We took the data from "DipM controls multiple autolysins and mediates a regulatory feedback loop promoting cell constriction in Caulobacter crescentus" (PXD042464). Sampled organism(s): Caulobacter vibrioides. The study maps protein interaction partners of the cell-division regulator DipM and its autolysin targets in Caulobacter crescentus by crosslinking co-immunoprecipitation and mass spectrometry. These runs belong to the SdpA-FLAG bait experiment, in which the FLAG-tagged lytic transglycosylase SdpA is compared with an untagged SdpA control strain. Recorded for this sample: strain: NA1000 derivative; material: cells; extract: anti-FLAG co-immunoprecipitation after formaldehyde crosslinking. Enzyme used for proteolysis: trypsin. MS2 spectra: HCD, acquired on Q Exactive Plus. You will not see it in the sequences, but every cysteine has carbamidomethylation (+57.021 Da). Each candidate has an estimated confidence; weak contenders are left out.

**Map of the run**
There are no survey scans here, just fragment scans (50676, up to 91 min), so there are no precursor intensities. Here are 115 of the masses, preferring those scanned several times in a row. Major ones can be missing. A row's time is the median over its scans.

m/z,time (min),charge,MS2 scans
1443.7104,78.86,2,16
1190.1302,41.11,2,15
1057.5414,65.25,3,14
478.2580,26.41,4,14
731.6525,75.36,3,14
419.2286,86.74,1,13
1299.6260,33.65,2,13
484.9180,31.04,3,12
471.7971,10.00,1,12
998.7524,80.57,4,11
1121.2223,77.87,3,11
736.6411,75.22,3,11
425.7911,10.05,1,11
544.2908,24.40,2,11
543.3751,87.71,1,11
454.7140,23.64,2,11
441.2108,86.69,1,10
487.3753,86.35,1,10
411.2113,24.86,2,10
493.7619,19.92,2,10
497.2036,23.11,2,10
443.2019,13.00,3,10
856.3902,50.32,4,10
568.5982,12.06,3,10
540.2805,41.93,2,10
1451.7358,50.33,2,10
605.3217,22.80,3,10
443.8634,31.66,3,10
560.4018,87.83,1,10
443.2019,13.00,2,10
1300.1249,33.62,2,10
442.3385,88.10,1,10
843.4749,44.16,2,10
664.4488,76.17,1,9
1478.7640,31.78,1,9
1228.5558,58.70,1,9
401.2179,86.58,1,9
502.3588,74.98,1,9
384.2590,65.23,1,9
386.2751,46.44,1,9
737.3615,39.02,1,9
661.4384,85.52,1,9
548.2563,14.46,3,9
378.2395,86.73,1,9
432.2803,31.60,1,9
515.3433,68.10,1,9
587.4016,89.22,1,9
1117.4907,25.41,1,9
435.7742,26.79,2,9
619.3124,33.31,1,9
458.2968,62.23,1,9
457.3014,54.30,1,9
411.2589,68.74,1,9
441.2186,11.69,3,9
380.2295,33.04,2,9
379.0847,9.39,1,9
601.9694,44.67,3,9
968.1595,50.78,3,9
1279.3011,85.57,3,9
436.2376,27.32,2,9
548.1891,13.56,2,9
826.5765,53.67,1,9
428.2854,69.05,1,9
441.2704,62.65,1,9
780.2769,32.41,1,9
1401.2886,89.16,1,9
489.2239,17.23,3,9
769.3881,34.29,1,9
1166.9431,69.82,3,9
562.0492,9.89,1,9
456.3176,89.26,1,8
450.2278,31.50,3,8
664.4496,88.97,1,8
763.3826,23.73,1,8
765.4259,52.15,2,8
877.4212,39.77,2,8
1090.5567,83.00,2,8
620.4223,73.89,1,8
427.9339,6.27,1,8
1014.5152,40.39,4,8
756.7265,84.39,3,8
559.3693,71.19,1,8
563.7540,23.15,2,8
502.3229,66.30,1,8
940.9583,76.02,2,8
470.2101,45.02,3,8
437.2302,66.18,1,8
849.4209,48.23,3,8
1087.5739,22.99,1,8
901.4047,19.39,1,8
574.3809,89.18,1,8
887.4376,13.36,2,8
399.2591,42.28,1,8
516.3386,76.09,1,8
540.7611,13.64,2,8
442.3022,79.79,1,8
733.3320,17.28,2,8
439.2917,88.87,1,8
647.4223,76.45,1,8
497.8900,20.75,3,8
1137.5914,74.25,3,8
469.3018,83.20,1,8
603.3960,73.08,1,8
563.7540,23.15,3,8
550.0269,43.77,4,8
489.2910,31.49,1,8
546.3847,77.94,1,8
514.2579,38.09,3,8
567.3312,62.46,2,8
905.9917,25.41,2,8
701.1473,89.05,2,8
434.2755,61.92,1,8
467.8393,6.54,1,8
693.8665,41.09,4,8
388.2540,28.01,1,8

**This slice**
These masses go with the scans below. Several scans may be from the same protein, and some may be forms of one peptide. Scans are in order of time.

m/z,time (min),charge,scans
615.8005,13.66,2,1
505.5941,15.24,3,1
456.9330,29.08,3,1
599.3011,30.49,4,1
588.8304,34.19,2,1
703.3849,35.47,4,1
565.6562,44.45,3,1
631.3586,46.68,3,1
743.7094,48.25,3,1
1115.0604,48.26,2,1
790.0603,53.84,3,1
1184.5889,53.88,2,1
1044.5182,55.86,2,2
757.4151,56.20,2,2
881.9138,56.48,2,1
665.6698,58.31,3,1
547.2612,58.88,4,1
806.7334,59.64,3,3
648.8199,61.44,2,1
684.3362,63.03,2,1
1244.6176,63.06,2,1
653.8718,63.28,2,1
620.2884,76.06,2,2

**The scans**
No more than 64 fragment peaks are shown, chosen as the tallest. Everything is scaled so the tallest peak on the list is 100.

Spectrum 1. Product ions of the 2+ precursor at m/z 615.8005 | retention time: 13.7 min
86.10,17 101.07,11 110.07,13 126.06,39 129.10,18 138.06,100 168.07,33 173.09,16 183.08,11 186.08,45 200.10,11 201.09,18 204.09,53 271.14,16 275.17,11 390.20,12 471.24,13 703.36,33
Interpretation: EAAQQALEDQK
Estimated confidence: 0.90
Close rivals: nothing close
Protein: Peptide chain release factor 2 (prfB, B8GWM3)
Ions assigned:
275.17  y2
390.20  y3
703.36  y6
201.09  b2
129.10  y1-H2O
471.24  y8-H2O++
183.08  b2-H2O
173.09  a2
271.14  int. AAQ
86.10  Imm-L/I
101.07  Imm-Q

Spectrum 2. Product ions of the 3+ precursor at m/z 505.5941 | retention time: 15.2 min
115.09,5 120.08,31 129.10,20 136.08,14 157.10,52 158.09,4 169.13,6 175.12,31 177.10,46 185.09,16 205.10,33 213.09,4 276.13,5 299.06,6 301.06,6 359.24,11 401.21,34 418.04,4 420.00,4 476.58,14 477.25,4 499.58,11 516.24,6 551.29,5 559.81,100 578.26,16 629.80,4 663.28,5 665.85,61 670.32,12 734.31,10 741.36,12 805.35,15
Interpretation: SPPDPVRDNSFKR
Estimated confidence: 0.90
Close rivals: nothing close
Protein: RNA polymerase EcfG family sigma factor sigT (sigT, A0A0H3CDS0)
Ions assigned:
175.12  y1
559.81  y9++
665.85  y11++
476.58  y12+++
185.09  b2
158.09  y1-NH3
551.29  y9-NH3++
157.10  a2
499.58  p-H2O+++
213.09  int. PD
477.25  int. NSFK
120.08  Imm-F
Likely also present: GFAAM(+15.99)DPER, charge 2, m/z 505.22; its peaks: b2 205.10, b3 276.13, y3 401.21, y4 516.24, y5 663.28, y6 734.31, y7 805.35

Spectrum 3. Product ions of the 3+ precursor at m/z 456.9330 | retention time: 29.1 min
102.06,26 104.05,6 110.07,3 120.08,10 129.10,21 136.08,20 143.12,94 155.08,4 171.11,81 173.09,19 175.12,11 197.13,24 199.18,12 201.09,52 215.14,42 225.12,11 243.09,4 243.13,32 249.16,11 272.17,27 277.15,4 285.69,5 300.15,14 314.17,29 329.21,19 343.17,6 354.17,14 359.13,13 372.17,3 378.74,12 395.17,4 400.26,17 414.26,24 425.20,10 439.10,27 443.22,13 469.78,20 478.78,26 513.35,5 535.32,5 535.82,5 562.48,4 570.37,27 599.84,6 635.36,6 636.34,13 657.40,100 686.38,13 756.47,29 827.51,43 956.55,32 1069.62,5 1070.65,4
Interpretation: VAELEAVSGIKPR
Estimated confidence: 0.99
Close rivals: nothing close
Protein: GTPase Obg/CgtA (cgtA, B8GYI7)
Ions assigned:
175.12  y1
272.17  y2
400.26  y3
513.35  y4
570.37  y5
285.69  y5++
657.40  y6
329.21  y6++
756.47  y7
378.74  y7++
827.51  y8
414.26  y8++
956.55  y9
478.78  y9++
535.32  y10++
599.84  y11++
635.36  y12++
171.11  b2
300.15  b3
469.78  y9-H2O++
143.12  a2
173.09  int. AE-CO
201.09  int. AE
215.14  int. EL-CO
225.12  int. EL-H2O
243.13  int. EL
314.17  int. AEL
443.22  int. AELE
102.06  Imm-E
535.82  y10++ 13C

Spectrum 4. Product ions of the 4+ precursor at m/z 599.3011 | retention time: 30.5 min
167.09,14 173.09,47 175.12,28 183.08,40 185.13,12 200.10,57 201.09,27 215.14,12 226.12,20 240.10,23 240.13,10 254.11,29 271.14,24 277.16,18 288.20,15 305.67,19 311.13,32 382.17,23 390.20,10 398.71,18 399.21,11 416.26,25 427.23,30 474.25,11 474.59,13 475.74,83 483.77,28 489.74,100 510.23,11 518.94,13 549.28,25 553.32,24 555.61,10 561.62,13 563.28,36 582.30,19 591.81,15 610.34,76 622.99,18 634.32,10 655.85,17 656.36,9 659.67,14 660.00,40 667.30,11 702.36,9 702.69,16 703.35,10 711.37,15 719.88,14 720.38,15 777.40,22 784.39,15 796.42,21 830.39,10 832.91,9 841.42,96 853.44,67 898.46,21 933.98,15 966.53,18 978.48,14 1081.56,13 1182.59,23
Interpretation: EAAQQALEDQKTDIGWGHQIR
Estimated confidence: 0.99
Close rivals: nothing close
Protein: Peptide chain release factor 2 (prfB, B8GWM3)
Ions assigned:
175.12  y1
288.20  y2
416.26  y3
553.32  y4
277.16  y4++
610.34  y5
305.67  y5++
796.42  y6
398.71  y6++
853.44  y7
427.23  y7++
966.53  y8
483.77  y8++
1081.56  y9
1182.59  y10
591.81  y10++
655.85  y11++
719.88  y12++
777.40  y13++
561.62  y14+++
898.46  y15++
933.98  y16++
622.99  y16+++
549.28  y19++++
201.09  b2
841.42  b8
390.20  y6-NH3++
711.37  y12-NH3++
832.91  y14-H2O++
183.08  b2-H2O
254.11  b3-H2O
382.17  b4-H2O
510.23  b5-H2O
173.09  a2
185.13  int. AL
200.10  int. AQ
271.14  int. AAQ
720.38  y12++ 13C

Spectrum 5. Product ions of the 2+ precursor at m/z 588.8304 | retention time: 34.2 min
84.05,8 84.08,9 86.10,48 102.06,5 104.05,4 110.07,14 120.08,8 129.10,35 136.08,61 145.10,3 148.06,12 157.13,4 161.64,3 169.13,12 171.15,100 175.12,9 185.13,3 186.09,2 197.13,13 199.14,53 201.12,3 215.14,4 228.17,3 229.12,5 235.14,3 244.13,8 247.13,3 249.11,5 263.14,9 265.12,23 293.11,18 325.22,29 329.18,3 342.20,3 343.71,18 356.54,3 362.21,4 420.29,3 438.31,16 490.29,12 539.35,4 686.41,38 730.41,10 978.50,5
Interpretation: VVYEPVKITE
Estimated confidence: 0.99
Close rivals: nothing close
Protein: NADH-quinone oxidoreductase subunit C (nuoC, Q9A6X2)
Ions assigned:
148.06  y1
249.11  y2
490.29  y4
686.41  y6
343.71  y6++
978.50  y8
199.14  b2
362.21  b3
171.15  a2
169.13  int. PV-CO
197.13  int. PV
215.14  int. IT
228.17  int. VK
235.14  int. VY-CO
263.14  int. VY
265.12  int. YE-CO
293.11  int. YE
325.22  int. PVK
438.31  int. PVKI
539.35  int. PVKIT
84.05  Imm-E-H2O
84.08  Imm-K-NH3
86.10  Imm-L/I
102.06  Imm-E
136.08  Imm-Y

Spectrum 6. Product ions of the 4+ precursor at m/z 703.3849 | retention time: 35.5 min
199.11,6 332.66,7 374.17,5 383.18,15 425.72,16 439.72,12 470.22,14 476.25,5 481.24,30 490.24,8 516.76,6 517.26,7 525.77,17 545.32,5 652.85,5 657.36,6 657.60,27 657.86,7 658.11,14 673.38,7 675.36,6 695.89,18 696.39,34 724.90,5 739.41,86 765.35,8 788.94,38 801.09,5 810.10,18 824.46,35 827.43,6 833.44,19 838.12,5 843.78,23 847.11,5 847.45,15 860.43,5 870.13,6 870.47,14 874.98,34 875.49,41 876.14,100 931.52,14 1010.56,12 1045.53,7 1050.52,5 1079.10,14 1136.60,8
Interpretation: AIPTGVDHGTITAVSGGRPYEITTLRK
Estimated confidence: 0.90
Close rivals: nothing close
Protein: Poly(A) polymerase/tRNA-nucleotidyltransferase (CCNA_00413, A0A0H3C6S6)
Ions assigned:
695.89  y12++
739.41  y13++
788.94  y14++
824.46  y15++
874.98  y16++
931.52  y17++
1010.56  y19++
1079.10  y20++
1136.60  y21++
810.10  y23+++
843.78  y24+++
876.14  y25+++
199.11  int. PT
470.22  int. PTGVD
875.49  y16++ 13C

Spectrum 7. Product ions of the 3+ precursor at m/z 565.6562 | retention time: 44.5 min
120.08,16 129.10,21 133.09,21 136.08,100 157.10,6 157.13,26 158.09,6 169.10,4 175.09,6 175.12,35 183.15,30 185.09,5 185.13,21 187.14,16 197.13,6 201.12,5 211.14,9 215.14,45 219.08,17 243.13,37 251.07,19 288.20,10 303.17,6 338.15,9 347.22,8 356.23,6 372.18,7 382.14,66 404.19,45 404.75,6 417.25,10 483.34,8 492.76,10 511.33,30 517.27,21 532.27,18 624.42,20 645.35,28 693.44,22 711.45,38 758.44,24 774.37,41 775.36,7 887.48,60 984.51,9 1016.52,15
Interpretation: RVVGVLSPIEQLGGDR
Estimated confidence: 0.99
Close rivals: nothing close
Protein: SURF1-like protein (surF1, A0A0H3CD96)
Ions assigned:
175.12  y1
404.19  y4
517.27  y5
774.37  y7
984.51  y9
492.76  y9++
511.33  b5
624.42  b6
711.45  b7
356.23  b7++
404.75  b8++
158.09  y1-NH3
120.08  b2-NH3++
693.44  b7-H2O
347.22  b7-H2O++
483.34  a5

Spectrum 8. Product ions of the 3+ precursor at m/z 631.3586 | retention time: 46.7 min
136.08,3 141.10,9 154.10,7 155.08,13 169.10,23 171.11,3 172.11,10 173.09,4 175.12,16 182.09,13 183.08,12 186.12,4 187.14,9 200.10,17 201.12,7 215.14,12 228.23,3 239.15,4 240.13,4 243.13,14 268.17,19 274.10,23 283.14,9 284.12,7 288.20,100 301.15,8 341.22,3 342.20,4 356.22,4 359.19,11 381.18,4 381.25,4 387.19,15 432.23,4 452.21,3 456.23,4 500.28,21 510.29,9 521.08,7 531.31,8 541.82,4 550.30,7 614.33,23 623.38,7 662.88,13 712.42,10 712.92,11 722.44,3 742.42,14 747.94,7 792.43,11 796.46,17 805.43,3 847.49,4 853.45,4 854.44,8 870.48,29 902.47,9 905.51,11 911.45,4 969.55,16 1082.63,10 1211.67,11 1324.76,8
Interpretation: QATPAVLELVQKNPDIR
Estimated confidence: 0.99
Close rivals: nothing close
Protein: Outer membrane protein (CCNA_01956, A0A0H3C8M2)
Ions assigned:
175.12  y1
288.20  y2
500.28  y4
614.33  y5
742.42  y6
870.48  y7
969.55  y8
1082.63  y9
541.82  y9++
1211.67  y10
1324.76  y11
662.88  y11++
712.42  y12++
747.94  y13++
796.46  y14++
531.31  y14+++
200.10  b2
301.15  b3
853.45  y7-NH3
182.09  b2-H2O
183.08  b2-NH3
283.14  b3-H2O
284.12  b3-NH3
381.18  b4-NH3
452.21  b5-NH3
550.30  b6-H2O
792.43  b8-H2O
905.51  b9-H2O
172.11  a2
141.10  int. PA-CO
155.08  int. AT-H2O
169.10  int. PA
171.11  int. AV
173.09  int. AT
215.14  int. LE-CO
243.13  int. LE
268.17  int. PAV
341.22  int. LVQ
342.20  int. VLE
356.22  int. LEL
381.25  int. PAVL
510.29  int. PAVLE
623.38  int. PAVLEL
712.92  y12++ 13C

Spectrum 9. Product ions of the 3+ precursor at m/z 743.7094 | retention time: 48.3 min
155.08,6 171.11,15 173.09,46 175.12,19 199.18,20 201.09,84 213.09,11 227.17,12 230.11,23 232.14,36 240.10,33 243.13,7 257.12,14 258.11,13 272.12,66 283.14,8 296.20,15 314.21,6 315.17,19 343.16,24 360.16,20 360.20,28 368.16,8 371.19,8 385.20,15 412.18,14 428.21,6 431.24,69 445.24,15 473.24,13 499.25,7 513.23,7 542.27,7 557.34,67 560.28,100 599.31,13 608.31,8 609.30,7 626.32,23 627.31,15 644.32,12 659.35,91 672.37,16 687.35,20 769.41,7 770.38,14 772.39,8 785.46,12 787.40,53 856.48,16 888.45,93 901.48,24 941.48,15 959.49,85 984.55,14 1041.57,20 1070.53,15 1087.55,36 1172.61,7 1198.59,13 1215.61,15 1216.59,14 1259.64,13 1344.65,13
Interpretation: AEAASTLAGLEQQATQVEAQGR
Estimated confidence: 0.99
Close rivals: nothing close
Protein: Type I secretion protein CdzB, adaptor (cdzB, A0A0H3C5E3)
Ions assigned:
175.12  y1
232.14  y2
360.20  y3
431.24  y4
560.28  y5
659.35  y6
787.40  y7
888.45  y8
959.49  y9
1087.55  y10
1215.61  y11
608.31  y11++
1344.65  y12
201.09  b2
272.12  b3
343.16  b4
644.32  b7
542.27  y5-H2O
770.38  y7-NH3
385.20  y7-H2O++
941.48  y9-H2O
1198.59  y11-NH3
412.18  b5-H2O
513.23  b6-H2O
626.32  b7-H2O
173.09  a2
315.17  a4
171.11  int. GL
230.11  int. TQ
240.10  int. EQ-H2O
243.13  int. LE
257.12  int. QQ
258.11  int. EQ
371.19  int. LEQ
428.21  int. GLEQ
499.25  int. LEQQ
Likely also present: LLSMGGAAIDPATIR, charge 2, m/z 743.41; its peaks: b2 227.17, b3 314.21, b4 445.24, y5 557.34, y6 672.37, y7 785.46, y8 856.48, y10 984.55, y11 1041.57, y12 1172.61, y13 1259.64

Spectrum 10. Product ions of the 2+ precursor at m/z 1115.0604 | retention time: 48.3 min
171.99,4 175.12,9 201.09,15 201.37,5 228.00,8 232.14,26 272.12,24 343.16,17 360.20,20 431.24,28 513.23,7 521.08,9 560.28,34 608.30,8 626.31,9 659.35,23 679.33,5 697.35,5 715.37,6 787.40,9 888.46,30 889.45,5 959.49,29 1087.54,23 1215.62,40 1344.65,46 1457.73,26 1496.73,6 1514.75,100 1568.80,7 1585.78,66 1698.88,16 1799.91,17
The same neutral mass as scan 9, in a different charge state and at about the same time. Recurring here: scan 9's y6, y7, y8, y9, y10, y11, y11++ and y12.
Interpretation: AEAASTLAGLEQQATQVEAQGR
Estimated confidence: 0.99
Close rivals: nothing close
Protein: Type I secretion protein CdzB, adaptor (cdzB, A0A0H3C5E3)
Ions assigned:
175.12  y1
232.14  y2
360.20  y3
431.24  y4
560.28  y5
659.35  y6
787.40  y7
888.46  y8
959.49  y9
1087.54  y10
1215.62  y11
608.30  y11++
1344.65  y12
1457.73  y13
1514.75  y14
1585.78  y15
1698.88  y16
1799.91  y17
201.09  b2
272.12  b3
343.16  b4
715.37  b8
1496.73  y14-H2O
513.23  b6-H2O
626.31  b7-H2O
697.35  b8-H2O

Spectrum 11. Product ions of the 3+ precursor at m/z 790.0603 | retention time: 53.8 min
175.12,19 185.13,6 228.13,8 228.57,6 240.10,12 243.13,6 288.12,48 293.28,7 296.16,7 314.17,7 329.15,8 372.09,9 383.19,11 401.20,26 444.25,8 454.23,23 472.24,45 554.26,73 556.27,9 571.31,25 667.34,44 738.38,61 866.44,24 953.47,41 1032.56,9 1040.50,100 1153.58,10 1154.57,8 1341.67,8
Interpretation: SAELAVQQEASTLSSQALSYER
Estimated confidence: 0.99
Close rivals: nothing close
Protein: Type I secretion protein CdzB, adaptor (cdzB, A0A0H3C5E3)
Ions assigned:
175.12  y1
554.26  y4
667.34  y5
738.38  y6
866.44  y7
953.47  y8
1040.50  y9
1153.58  y10
1341.67  y12
288.12  b3
401.20  b4
472.24  b5
571.31  b6
383.19  b4-H2O
454.23  b5-H2O
444.25  a5
185.13  int. LA
228.13  int. VQ
243.13  int. EL
296.16  int. AEL-H2O
314.17  int. AEL
329.15  int. QEA

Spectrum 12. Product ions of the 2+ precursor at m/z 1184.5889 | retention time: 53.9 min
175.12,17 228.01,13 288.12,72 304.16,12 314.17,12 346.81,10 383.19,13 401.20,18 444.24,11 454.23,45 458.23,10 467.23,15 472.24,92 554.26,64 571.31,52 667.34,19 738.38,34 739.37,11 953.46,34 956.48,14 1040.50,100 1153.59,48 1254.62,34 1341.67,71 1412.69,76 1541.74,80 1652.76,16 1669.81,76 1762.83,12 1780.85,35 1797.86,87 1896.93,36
Same neutral mass as scan 11, at another charge and at about the same time. Recurring here: that scan's y1, y4, y5, y6, y8, y9, y10 and y12.
Interpretation: SAELAVQQEASTLSSQALSYER
Estimated confidence: 0.99
Close rivals: nothing close
Protein: Type I secretion protein CdzB, adaptor (cdzB, A0A0H3C5E3)
Ions assigned:
175.12  y1
304.16  y2
467.23  y3
554.26  y4
667.34  y5
738.38  y6
953.46  y8
1040.50  y9
1153.59  y10
1254.62  y11
1341.67  y12
1412.69  y13
1541.74  y14
1669.81  y15
1797.86  y16
1896.93  y17
288.12  b3
401.20  b4
472.24  b5
571.31  b6
956.48  b9
1652.76  y15-NH3
1780.85  y16-NH3
383.19  b4-H2O
454.23  b5-H2O
314.17  int. AEL

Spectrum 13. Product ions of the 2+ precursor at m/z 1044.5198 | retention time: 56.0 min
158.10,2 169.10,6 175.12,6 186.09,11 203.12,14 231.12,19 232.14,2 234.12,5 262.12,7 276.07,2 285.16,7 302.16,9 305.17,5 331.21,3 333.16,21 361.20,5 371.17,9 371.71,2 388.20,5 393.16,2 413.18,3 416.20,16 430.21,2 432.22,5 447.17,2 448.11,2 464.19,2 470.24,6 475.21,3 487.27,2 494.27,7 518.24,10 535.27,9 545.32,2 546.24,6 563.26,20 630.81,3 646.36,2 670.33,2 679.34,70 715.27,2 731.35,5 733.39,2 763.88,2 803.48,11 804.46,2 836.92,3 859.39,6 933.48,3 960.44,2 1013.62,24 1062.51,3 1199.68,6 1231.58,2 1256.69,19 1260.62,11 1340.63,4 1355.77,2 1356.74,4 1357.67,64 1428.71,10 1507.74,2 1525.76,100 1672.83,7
Interpretation: VSVDCGDVGGEPLPLVYGVR
Estimated confidence: 0.90
Close rivals: nothing close
Protein: SURF1-like protein (surF1, A0A0H3CD96)
Ions assigned:
175.12  y1
331.21  y3
494.27  y4
803.48  y7
1013.62  y9
1199.68  y11
1256.69  y12
1355.77  y13
169.10  b2-H2O
715.27  b7-H2O

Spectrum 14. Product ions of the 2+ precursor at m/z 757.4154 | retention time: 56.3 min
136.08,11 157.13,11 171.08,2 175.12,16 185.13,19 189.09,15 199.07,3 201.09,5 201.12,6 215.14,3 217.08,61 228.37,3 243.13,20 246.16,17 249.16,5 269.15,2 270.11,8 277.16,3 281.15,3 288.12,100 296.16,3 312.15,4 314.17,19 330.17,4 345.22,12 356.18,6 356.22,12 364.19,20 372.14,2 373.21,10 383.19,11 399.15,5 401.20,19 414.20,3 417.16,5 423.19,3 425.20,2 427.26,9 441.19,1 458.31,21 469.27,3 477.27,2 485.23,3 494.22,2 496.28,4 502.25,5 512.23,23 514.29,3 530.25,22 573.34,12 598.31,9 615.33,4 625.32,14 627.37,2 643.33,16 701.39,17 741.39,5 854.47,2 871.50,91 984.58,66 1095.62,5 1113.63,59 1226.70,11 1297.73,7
Interpretation: SEALELLGQDIVAR
Estimated confidence: 0.99
Close rivals: nothing close
Protein: NADH-quinone oxidoreductase subunit C (nuoC, Q9A6X2)
Ions assigned:
175.12  y1
246.16  y2
345.22  y3
458.31  y4
573.34  y5
701.39  y6
871.50  y8
984.58  y9
1113.63  y10
1226.70  y11
217.08  b2
288.12  b3
401.20  b4
530.25  b5
643.33  b6
741.39  y7-NH3
854.47  y8-NH3
1095.62  y10-H2O
199.07  b2-H2O
270.11  b3-H2O
383.19  b4-H2O
512.23  b5-H2O
625.32  b6-H2O
189.09  a2
373.21  a4
502.25  a5
615.33  a6
157.13  int. AL-CO
185.13  int. AL
201.09  int. EA
215.14  int. LE-CO
243.13  int. LE
296.16  int. EAL-H2O
314.17  int. EAL
356.22  int. LEL
414.20  int. LGQD
427.26  int. ALEL

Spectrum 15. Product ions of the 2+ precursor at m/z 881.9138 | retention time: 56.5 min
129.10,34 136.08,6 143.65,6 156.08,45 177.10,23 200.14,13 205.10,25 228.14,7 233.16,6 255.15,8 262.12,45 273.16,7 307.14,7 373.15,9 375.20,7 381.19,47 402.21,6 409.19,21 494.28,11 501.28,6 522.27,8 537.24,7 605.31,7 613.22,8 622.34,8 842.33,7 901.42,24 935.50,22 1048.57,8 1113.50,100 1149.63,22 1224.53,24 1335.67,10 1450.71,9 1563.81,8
Interpretation: GFGFIQPDNGGGDVFVH
Estimated confidence: 0.99
Close rivals: nothing close
Protein: Cold shock protein (cspC, D9HP82)
Ions assigned:
156.08  y1
255.15  y2
402.21  y3
501.28  y4
901.42  y9
1113.50  y11
205.10  b2
262.12  b3
409.19  b4
522.27  b5
1224.53  y12-NH3
177.10  a2
381.19  a4
494.28  a5

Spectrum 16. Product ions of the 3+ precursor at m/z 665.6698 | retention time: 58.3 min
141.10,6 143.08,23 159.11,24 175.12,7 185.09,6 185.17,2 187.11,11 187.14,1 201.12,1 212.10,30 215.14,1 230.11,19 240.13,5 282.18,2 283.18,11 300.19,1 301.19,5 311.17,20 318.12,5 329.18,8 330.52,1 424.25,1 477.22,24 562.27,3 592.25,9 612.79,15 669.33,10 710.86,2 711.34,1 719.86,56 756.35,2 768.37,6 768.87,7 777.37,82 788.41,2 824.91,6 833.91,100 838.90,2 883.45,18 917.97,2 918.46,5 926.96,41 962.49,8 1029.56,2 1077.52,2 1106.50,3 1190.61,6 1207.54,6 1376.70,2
Interpretation: AASVIDTLTFLRDDAACR
Estimated confidence: 0.99
Close rivals: nothing close
Protein: NADH-quinone oxidoreductase subunit C (nuoC, Q9A6X2)
Ions assigned:
175.12  y1
477.22  y4
592.25  y5
562.27  y9++
612.79  y10++
669.33  y11++
719.86  y12++
777.37  y13++
833.91  y14++
883.45  y15++
926.96  y16++
143.08  b2
230.11  b3
329.18  b4
318.12  y2-NH3
1106.50  y9-NH3
1207.54  y10-NH3
710.86  y12-H2O++
711.34  y12-NH3++
768.37  y13-H2O++
824.91  y14-H2O++
212.10  b3-H2O
311.17  b4-H2O
424.25  b5-H2O
301.19  a4
159.11  int. SV-CO
187.11  int. SV
187.14  int. TL-CO
215.14  int. TL
282.18  int. SVI-H2O
300.19  int. SVI
768.87  y13-H2O++ 13C

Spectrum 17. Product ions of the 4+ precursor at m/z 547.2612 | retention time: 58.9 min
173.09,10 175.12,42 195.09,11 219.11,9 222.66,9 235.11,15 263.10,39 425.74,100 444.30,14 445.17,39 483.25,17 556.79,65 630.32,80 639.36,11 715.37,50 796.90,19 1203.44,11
Interpretation: EAFDMYGIFFDGHPDLRR
Estimated confidence: 0.90
Close rivals: nothing close
Protein: NADH-quinone oxidoreductase subunit C (nuoC, Q9A6X2)
Ions assigned:
175.12  y1
444.30  y3
222.66  y3++
425.74  y7++
483.25  y8++
556.79  y9++
630.32  y10++
715.37  y12++
796.90  y13++
639.36  y5-NH3
445.17  b4-H2O
173.09  a2
195.09  int. GH
219.11  int. AF
235.11  int. FD-CO
263.10  int. FD

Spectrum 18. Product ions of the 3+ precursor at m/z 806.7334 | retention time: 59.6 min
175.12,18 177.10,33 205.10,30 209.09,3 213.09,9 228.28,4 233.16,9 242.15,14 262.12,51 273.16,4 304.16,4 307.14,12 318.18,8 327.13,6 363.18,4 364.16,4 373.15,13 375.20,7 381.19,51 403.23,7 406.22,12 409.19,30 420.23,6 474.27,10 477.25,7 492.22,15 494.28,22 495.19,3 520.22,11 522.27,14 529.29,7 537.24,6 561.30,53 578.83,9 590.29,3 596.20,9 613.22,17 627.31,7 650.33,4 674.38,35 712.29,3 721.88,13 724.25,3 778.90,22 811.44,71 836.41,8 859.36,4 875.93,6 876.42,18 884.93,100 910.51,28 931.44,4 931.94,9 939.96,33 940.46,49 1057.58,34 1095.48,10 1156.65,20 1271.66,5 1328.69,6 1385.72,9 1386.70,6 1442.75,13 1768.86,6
Against scan 15, this peptide measures about 655.37 Da heavier. The peaks in common include scan 15's b2, b3, b4 and b5. Moved by the same mass: that scan's y1 to 811.44 (y7 here), y2 to 910.51 (y8 here), y3 to 1057.58 (y9 here), y4 to 1156.65 (y10 here), y11 to 1768.86 (y17 here).
Interpretation: GFGFIQPDNGGGDVFVHISAVER
Estimated confidence: 0.99
Close rivals: nothing close
Protein: Cold shock protein (cspC, D9HP82)
Ions assigned:
175.12  y1
304.16  y2
403.23  y3
474.27  y4
561.30  y5
674.38  y6
811.44  y7
406.22  y7++
910.51  y8
1057.58  y9
529.29  y9++
1156.65  y10
578.83  y10++
1328.69  y12
1385.72  y13
1442.75  y14
721.88  y14++
778.90  y15++
836.41  y16++
1768.86  y17
884.93  y17++
205.10  b2
262.12  b3
409.19  b4
522.27  b5
650.33  b6
875.93  y17-H2O++
876.42  y17-NH3++
939.96  y18-H2O++
940.46  y18-NH3++
177.10  a2
381.19  a4
494.28  a5
213.09  int. PD
242.15  int. IQ
318.18  int. GFI
327.13  int. PDN

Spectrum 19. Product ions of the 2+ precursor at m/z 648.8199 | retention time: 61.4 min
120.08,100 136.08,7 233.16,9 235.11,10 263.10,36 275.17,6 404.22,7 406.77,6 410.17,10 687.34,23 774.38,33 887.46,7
Interpretation: FDFLSPWEGAK
Estimated confidence: 0.99
Close rivals: nothing close
Protein: NADH-quinone oxidoreductase subunit C (nuoC, Q9A6X2)
Ions assigned:
275.17  y3
404.22  y4
687.34  y6
774.38  y7
887.46  y8
263.10  b2
410.17  b3
235.11  a2
120.08  Imm-F

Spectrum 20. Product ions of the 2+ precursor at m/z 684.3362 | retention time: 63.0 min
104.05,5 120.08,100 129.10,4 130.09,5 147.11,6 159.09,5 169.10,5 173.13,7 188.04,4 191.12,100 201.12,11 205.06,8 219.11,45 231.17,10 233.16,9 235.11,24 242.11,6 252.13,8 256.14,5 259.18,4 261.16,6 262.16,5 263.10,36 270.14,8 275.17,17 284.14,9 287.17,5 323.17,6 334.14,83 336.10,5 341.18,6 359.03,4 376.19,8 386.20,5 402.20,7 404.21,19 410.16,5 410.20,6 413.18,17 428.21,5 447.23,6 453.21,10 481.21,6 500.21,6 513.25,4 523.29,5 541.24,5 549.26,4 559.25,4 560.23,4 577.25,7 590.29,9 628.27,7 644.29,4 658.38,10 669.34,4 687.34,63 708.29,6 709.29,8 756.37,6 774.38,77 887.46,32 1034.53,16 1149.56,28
Relative to scan 19, the neutral mass is about 71.03 Da heavier. Recurring here: that scan's y3, y4, y6, y7 and y8. Shifted by that mass: scan 19's b2 to 334.14 (b3 here), b3 to 481.21 (b4 here).
Interpretation: AFDFLSPWEGAK
Estimated confidence: 0.99
Close rivals: nothing close
Protein: NADH-quinone oxidoreductase subunit C (nuoC, Q9A6X2)
Ions assigned:
147.11  y1
275.17  y3
404.21  y4
590.29  y5
687.34  y6
774.38  y7
887.46  y8
1034.53  y9
1149.56  y10
219.11  b2
334.14  b3
481.21  b4
129.10  y1-H2O
130.09  y1-NH3
201.12  y2-NH3
386.20  y4-H2O
669.34  y6-H2O
756.37  y7-H2O
191.12  a2
453.21  a4
233.16  int. FL-CO
235.11  int. FD-CO
256.14  int. PW-CO
261.16  int. FL
263.10  int. FD
284.14  int. PW
376.19  int. DFL
413.18  int. PWE
500.21  int. SPWE
541.24  int. PWEGA
120.08  Imm-F
159.09  Imm-W

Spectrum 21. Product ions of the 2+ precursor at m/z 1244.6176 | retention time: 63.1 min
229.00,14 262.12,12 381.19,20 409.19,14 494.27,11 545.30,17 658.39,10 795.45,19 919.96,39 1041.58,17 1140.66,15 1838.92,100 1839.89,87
Interpretation: GFGFIQPEDGGQDVFVHIAAVER
Estimated confidence: 0.90
Close rivals: nothing close
Protein: Cold shock protein (cspC, D9HP82)
Ions assigned:
545.30  y5
658.39  y6
795.45  y7
1041.58  y9
1140.66  y10
1838.92  y17
919.96  y17++
262.12  b3
409.19  b4
381.19  a4

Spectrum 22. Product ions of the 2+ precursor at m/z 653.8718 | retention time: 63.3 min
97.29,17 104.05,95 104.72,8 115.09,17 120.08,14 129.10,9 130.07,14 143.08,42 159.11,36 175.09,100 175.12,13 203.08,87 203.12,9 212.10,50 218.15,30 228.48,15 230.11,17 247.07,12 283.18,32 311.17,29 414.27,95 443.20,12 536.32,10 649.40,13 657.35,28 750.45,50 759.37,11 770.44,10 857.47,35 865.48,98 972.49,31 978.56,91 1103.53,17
Relative to scan 16, the neutral mass is about 688.26 Da lighter. Recurring here: scan 16's b2, b3 and y1.
Interpretation: AASVIDTLTFLR
Estimated confidence: 0.99
Close rivals: nothing close
Protein: NADH-quinone oxidoreductase subunit C (nuoC, Q9A6X2)
Ions assigned:
175.12  y1
536.32  y4
649.40  y5
750.45  y6
865.48  y7
978.56  y8
143.08  b2
230.11  b3
212.10  b3-H2O
311.17  b4-H2O
115.09  a2
120.08  Imm-F
Likely also present: MAMDSLQDPVAK, charge 2, m/z 653.31; its peaks: b2 203.08, y2 218.15, y4 414.27, y6 657.35, y7 770.44, y8 857.47

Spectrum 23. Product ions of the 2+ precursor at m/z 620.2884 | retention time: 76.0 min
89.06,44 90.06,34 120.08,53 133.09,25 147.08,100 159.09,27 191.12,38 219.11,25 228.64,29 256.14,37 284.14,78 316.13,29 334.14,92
Compared with scan 20, the neutral mass is about 128.10 Da lighter. The peaks in common include that scan's b2 and b3. Shifted by that mass: that scan's y3 to 147.08 (y2 here).
Interpretation: AFDFLSPWEGA
Estimated confidence: 0.60
Close rivals: none of these (prob. 0.40)
Protein: NADH-quinone oxidoreductase subunit C (nuoC, Q9A6X2), if the peptide is right
Ions assigned:
90.06  y1
147.08  y2
219.11  b2
334.14  b3
316.13  b3-H2O
191.12  a2
256.14  int. PW-CO
284.14  int. PW
120.08  Imm-F
159.09  Imm-W

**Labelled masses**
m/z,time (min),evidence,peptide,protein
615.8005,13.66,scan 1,EAAQQALEDQK,prfB
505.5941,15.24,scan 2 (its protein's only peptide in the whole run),SPPDPVRDNSFKR,sigT (rests on one peptide)
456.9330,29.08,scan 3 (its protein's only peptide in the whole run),VAELEAVSGIKPR,cgtA (rests on one peptide)
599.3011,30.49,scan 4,EAAQQALEDQKTDIGWGHQIR,prfB
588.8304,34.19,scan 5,VVYEPVKITE,nuoC
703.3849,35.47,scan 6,AIPTGVDHGTITAVSGGRPYEITTLRK,Poly(A) polymerase/tRNA-nucleotidyltransferase (A0A0H3C6S6)
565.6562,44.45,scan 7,RVVGVLSPIEQLGGDR,surF1
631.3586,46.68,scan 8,QATPAVLELVQKNPDIR,Outer membrane protein (A0A0H3C8M2)
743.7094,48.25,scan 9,AEAASTLAGLEQQATQVEAQGR,cdzB
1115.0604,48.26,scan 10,AEAASTLAGLEQQATQVEAQGR,cdzB
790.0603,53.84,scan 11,SAELAVQQEASTLSSQALSYER,cdzB
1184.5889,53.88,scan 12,SAELAVQQEASTLSSQALSYER,cdzB
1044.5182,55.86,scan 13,VSVDCGDVGGEPLPLVYGVR,surF1
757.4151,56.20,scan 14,SEALELLGQDIVAR,nuoC
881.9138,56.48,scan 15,GFGFIQPDNGGGDVFVH,cspC
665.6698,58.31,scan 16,AASVIDTLTFLRDDAACR,nuoC
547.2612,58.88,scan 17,EAFDMYGIFFDGHPDLRR,nuoC
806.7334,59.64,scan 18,GFGFIQPDNGGGDVFVHISAVER,cspC
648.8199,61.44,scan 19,FDFLSPWEGAK,nuoC
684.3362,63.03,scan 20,AFDFLSPWEGAK,nuoC
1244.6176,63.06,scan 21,GFGFIQPEDGGQDVFVHIAAVER,cspC
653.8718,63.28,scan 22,AASVIDTLTFLR,nuoC
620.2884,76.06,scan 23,AFDFLSPWEGA (uncertain),"nuoC, if the peptide is right"

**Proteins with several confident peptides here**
- Scans 1 and 4: 2 peptides of Peptide chain release factor 2 (prfB, B8GWM3). These scans cover residues 299-319 of its 371 residues.
- Scans 5, 14, 16, 17, 19, 20 and 22: 7 peptides of NADH-quinone oxidoreductase subunit C (nuoC, Q9A6X2). These scans cover residues 2-15, 35-52, 114-131, 164-173 and 176-187 of its 197 residues. Scan 23 may belong here too.
- Scans 7 and 13: 2 peptides of SURF1-like protein (surF1, A0A0H3CD96). These scans cover residues 76-95 and 143-158 of its 228 residues.
- Scans 9, 10, 11 and 12: 2 peptides of Type I secretion protein CdzB, adaptor (cdzB, A0A0H3C5E3). These scans cover residues 197-218 and 239-260 of its 413 residues.
- Scans 15, 18 and 21: 3 peptides of Cold shock protein (cspC, D9HP82). These scans cover residues 14-36 and 121-143 of its 176 residues.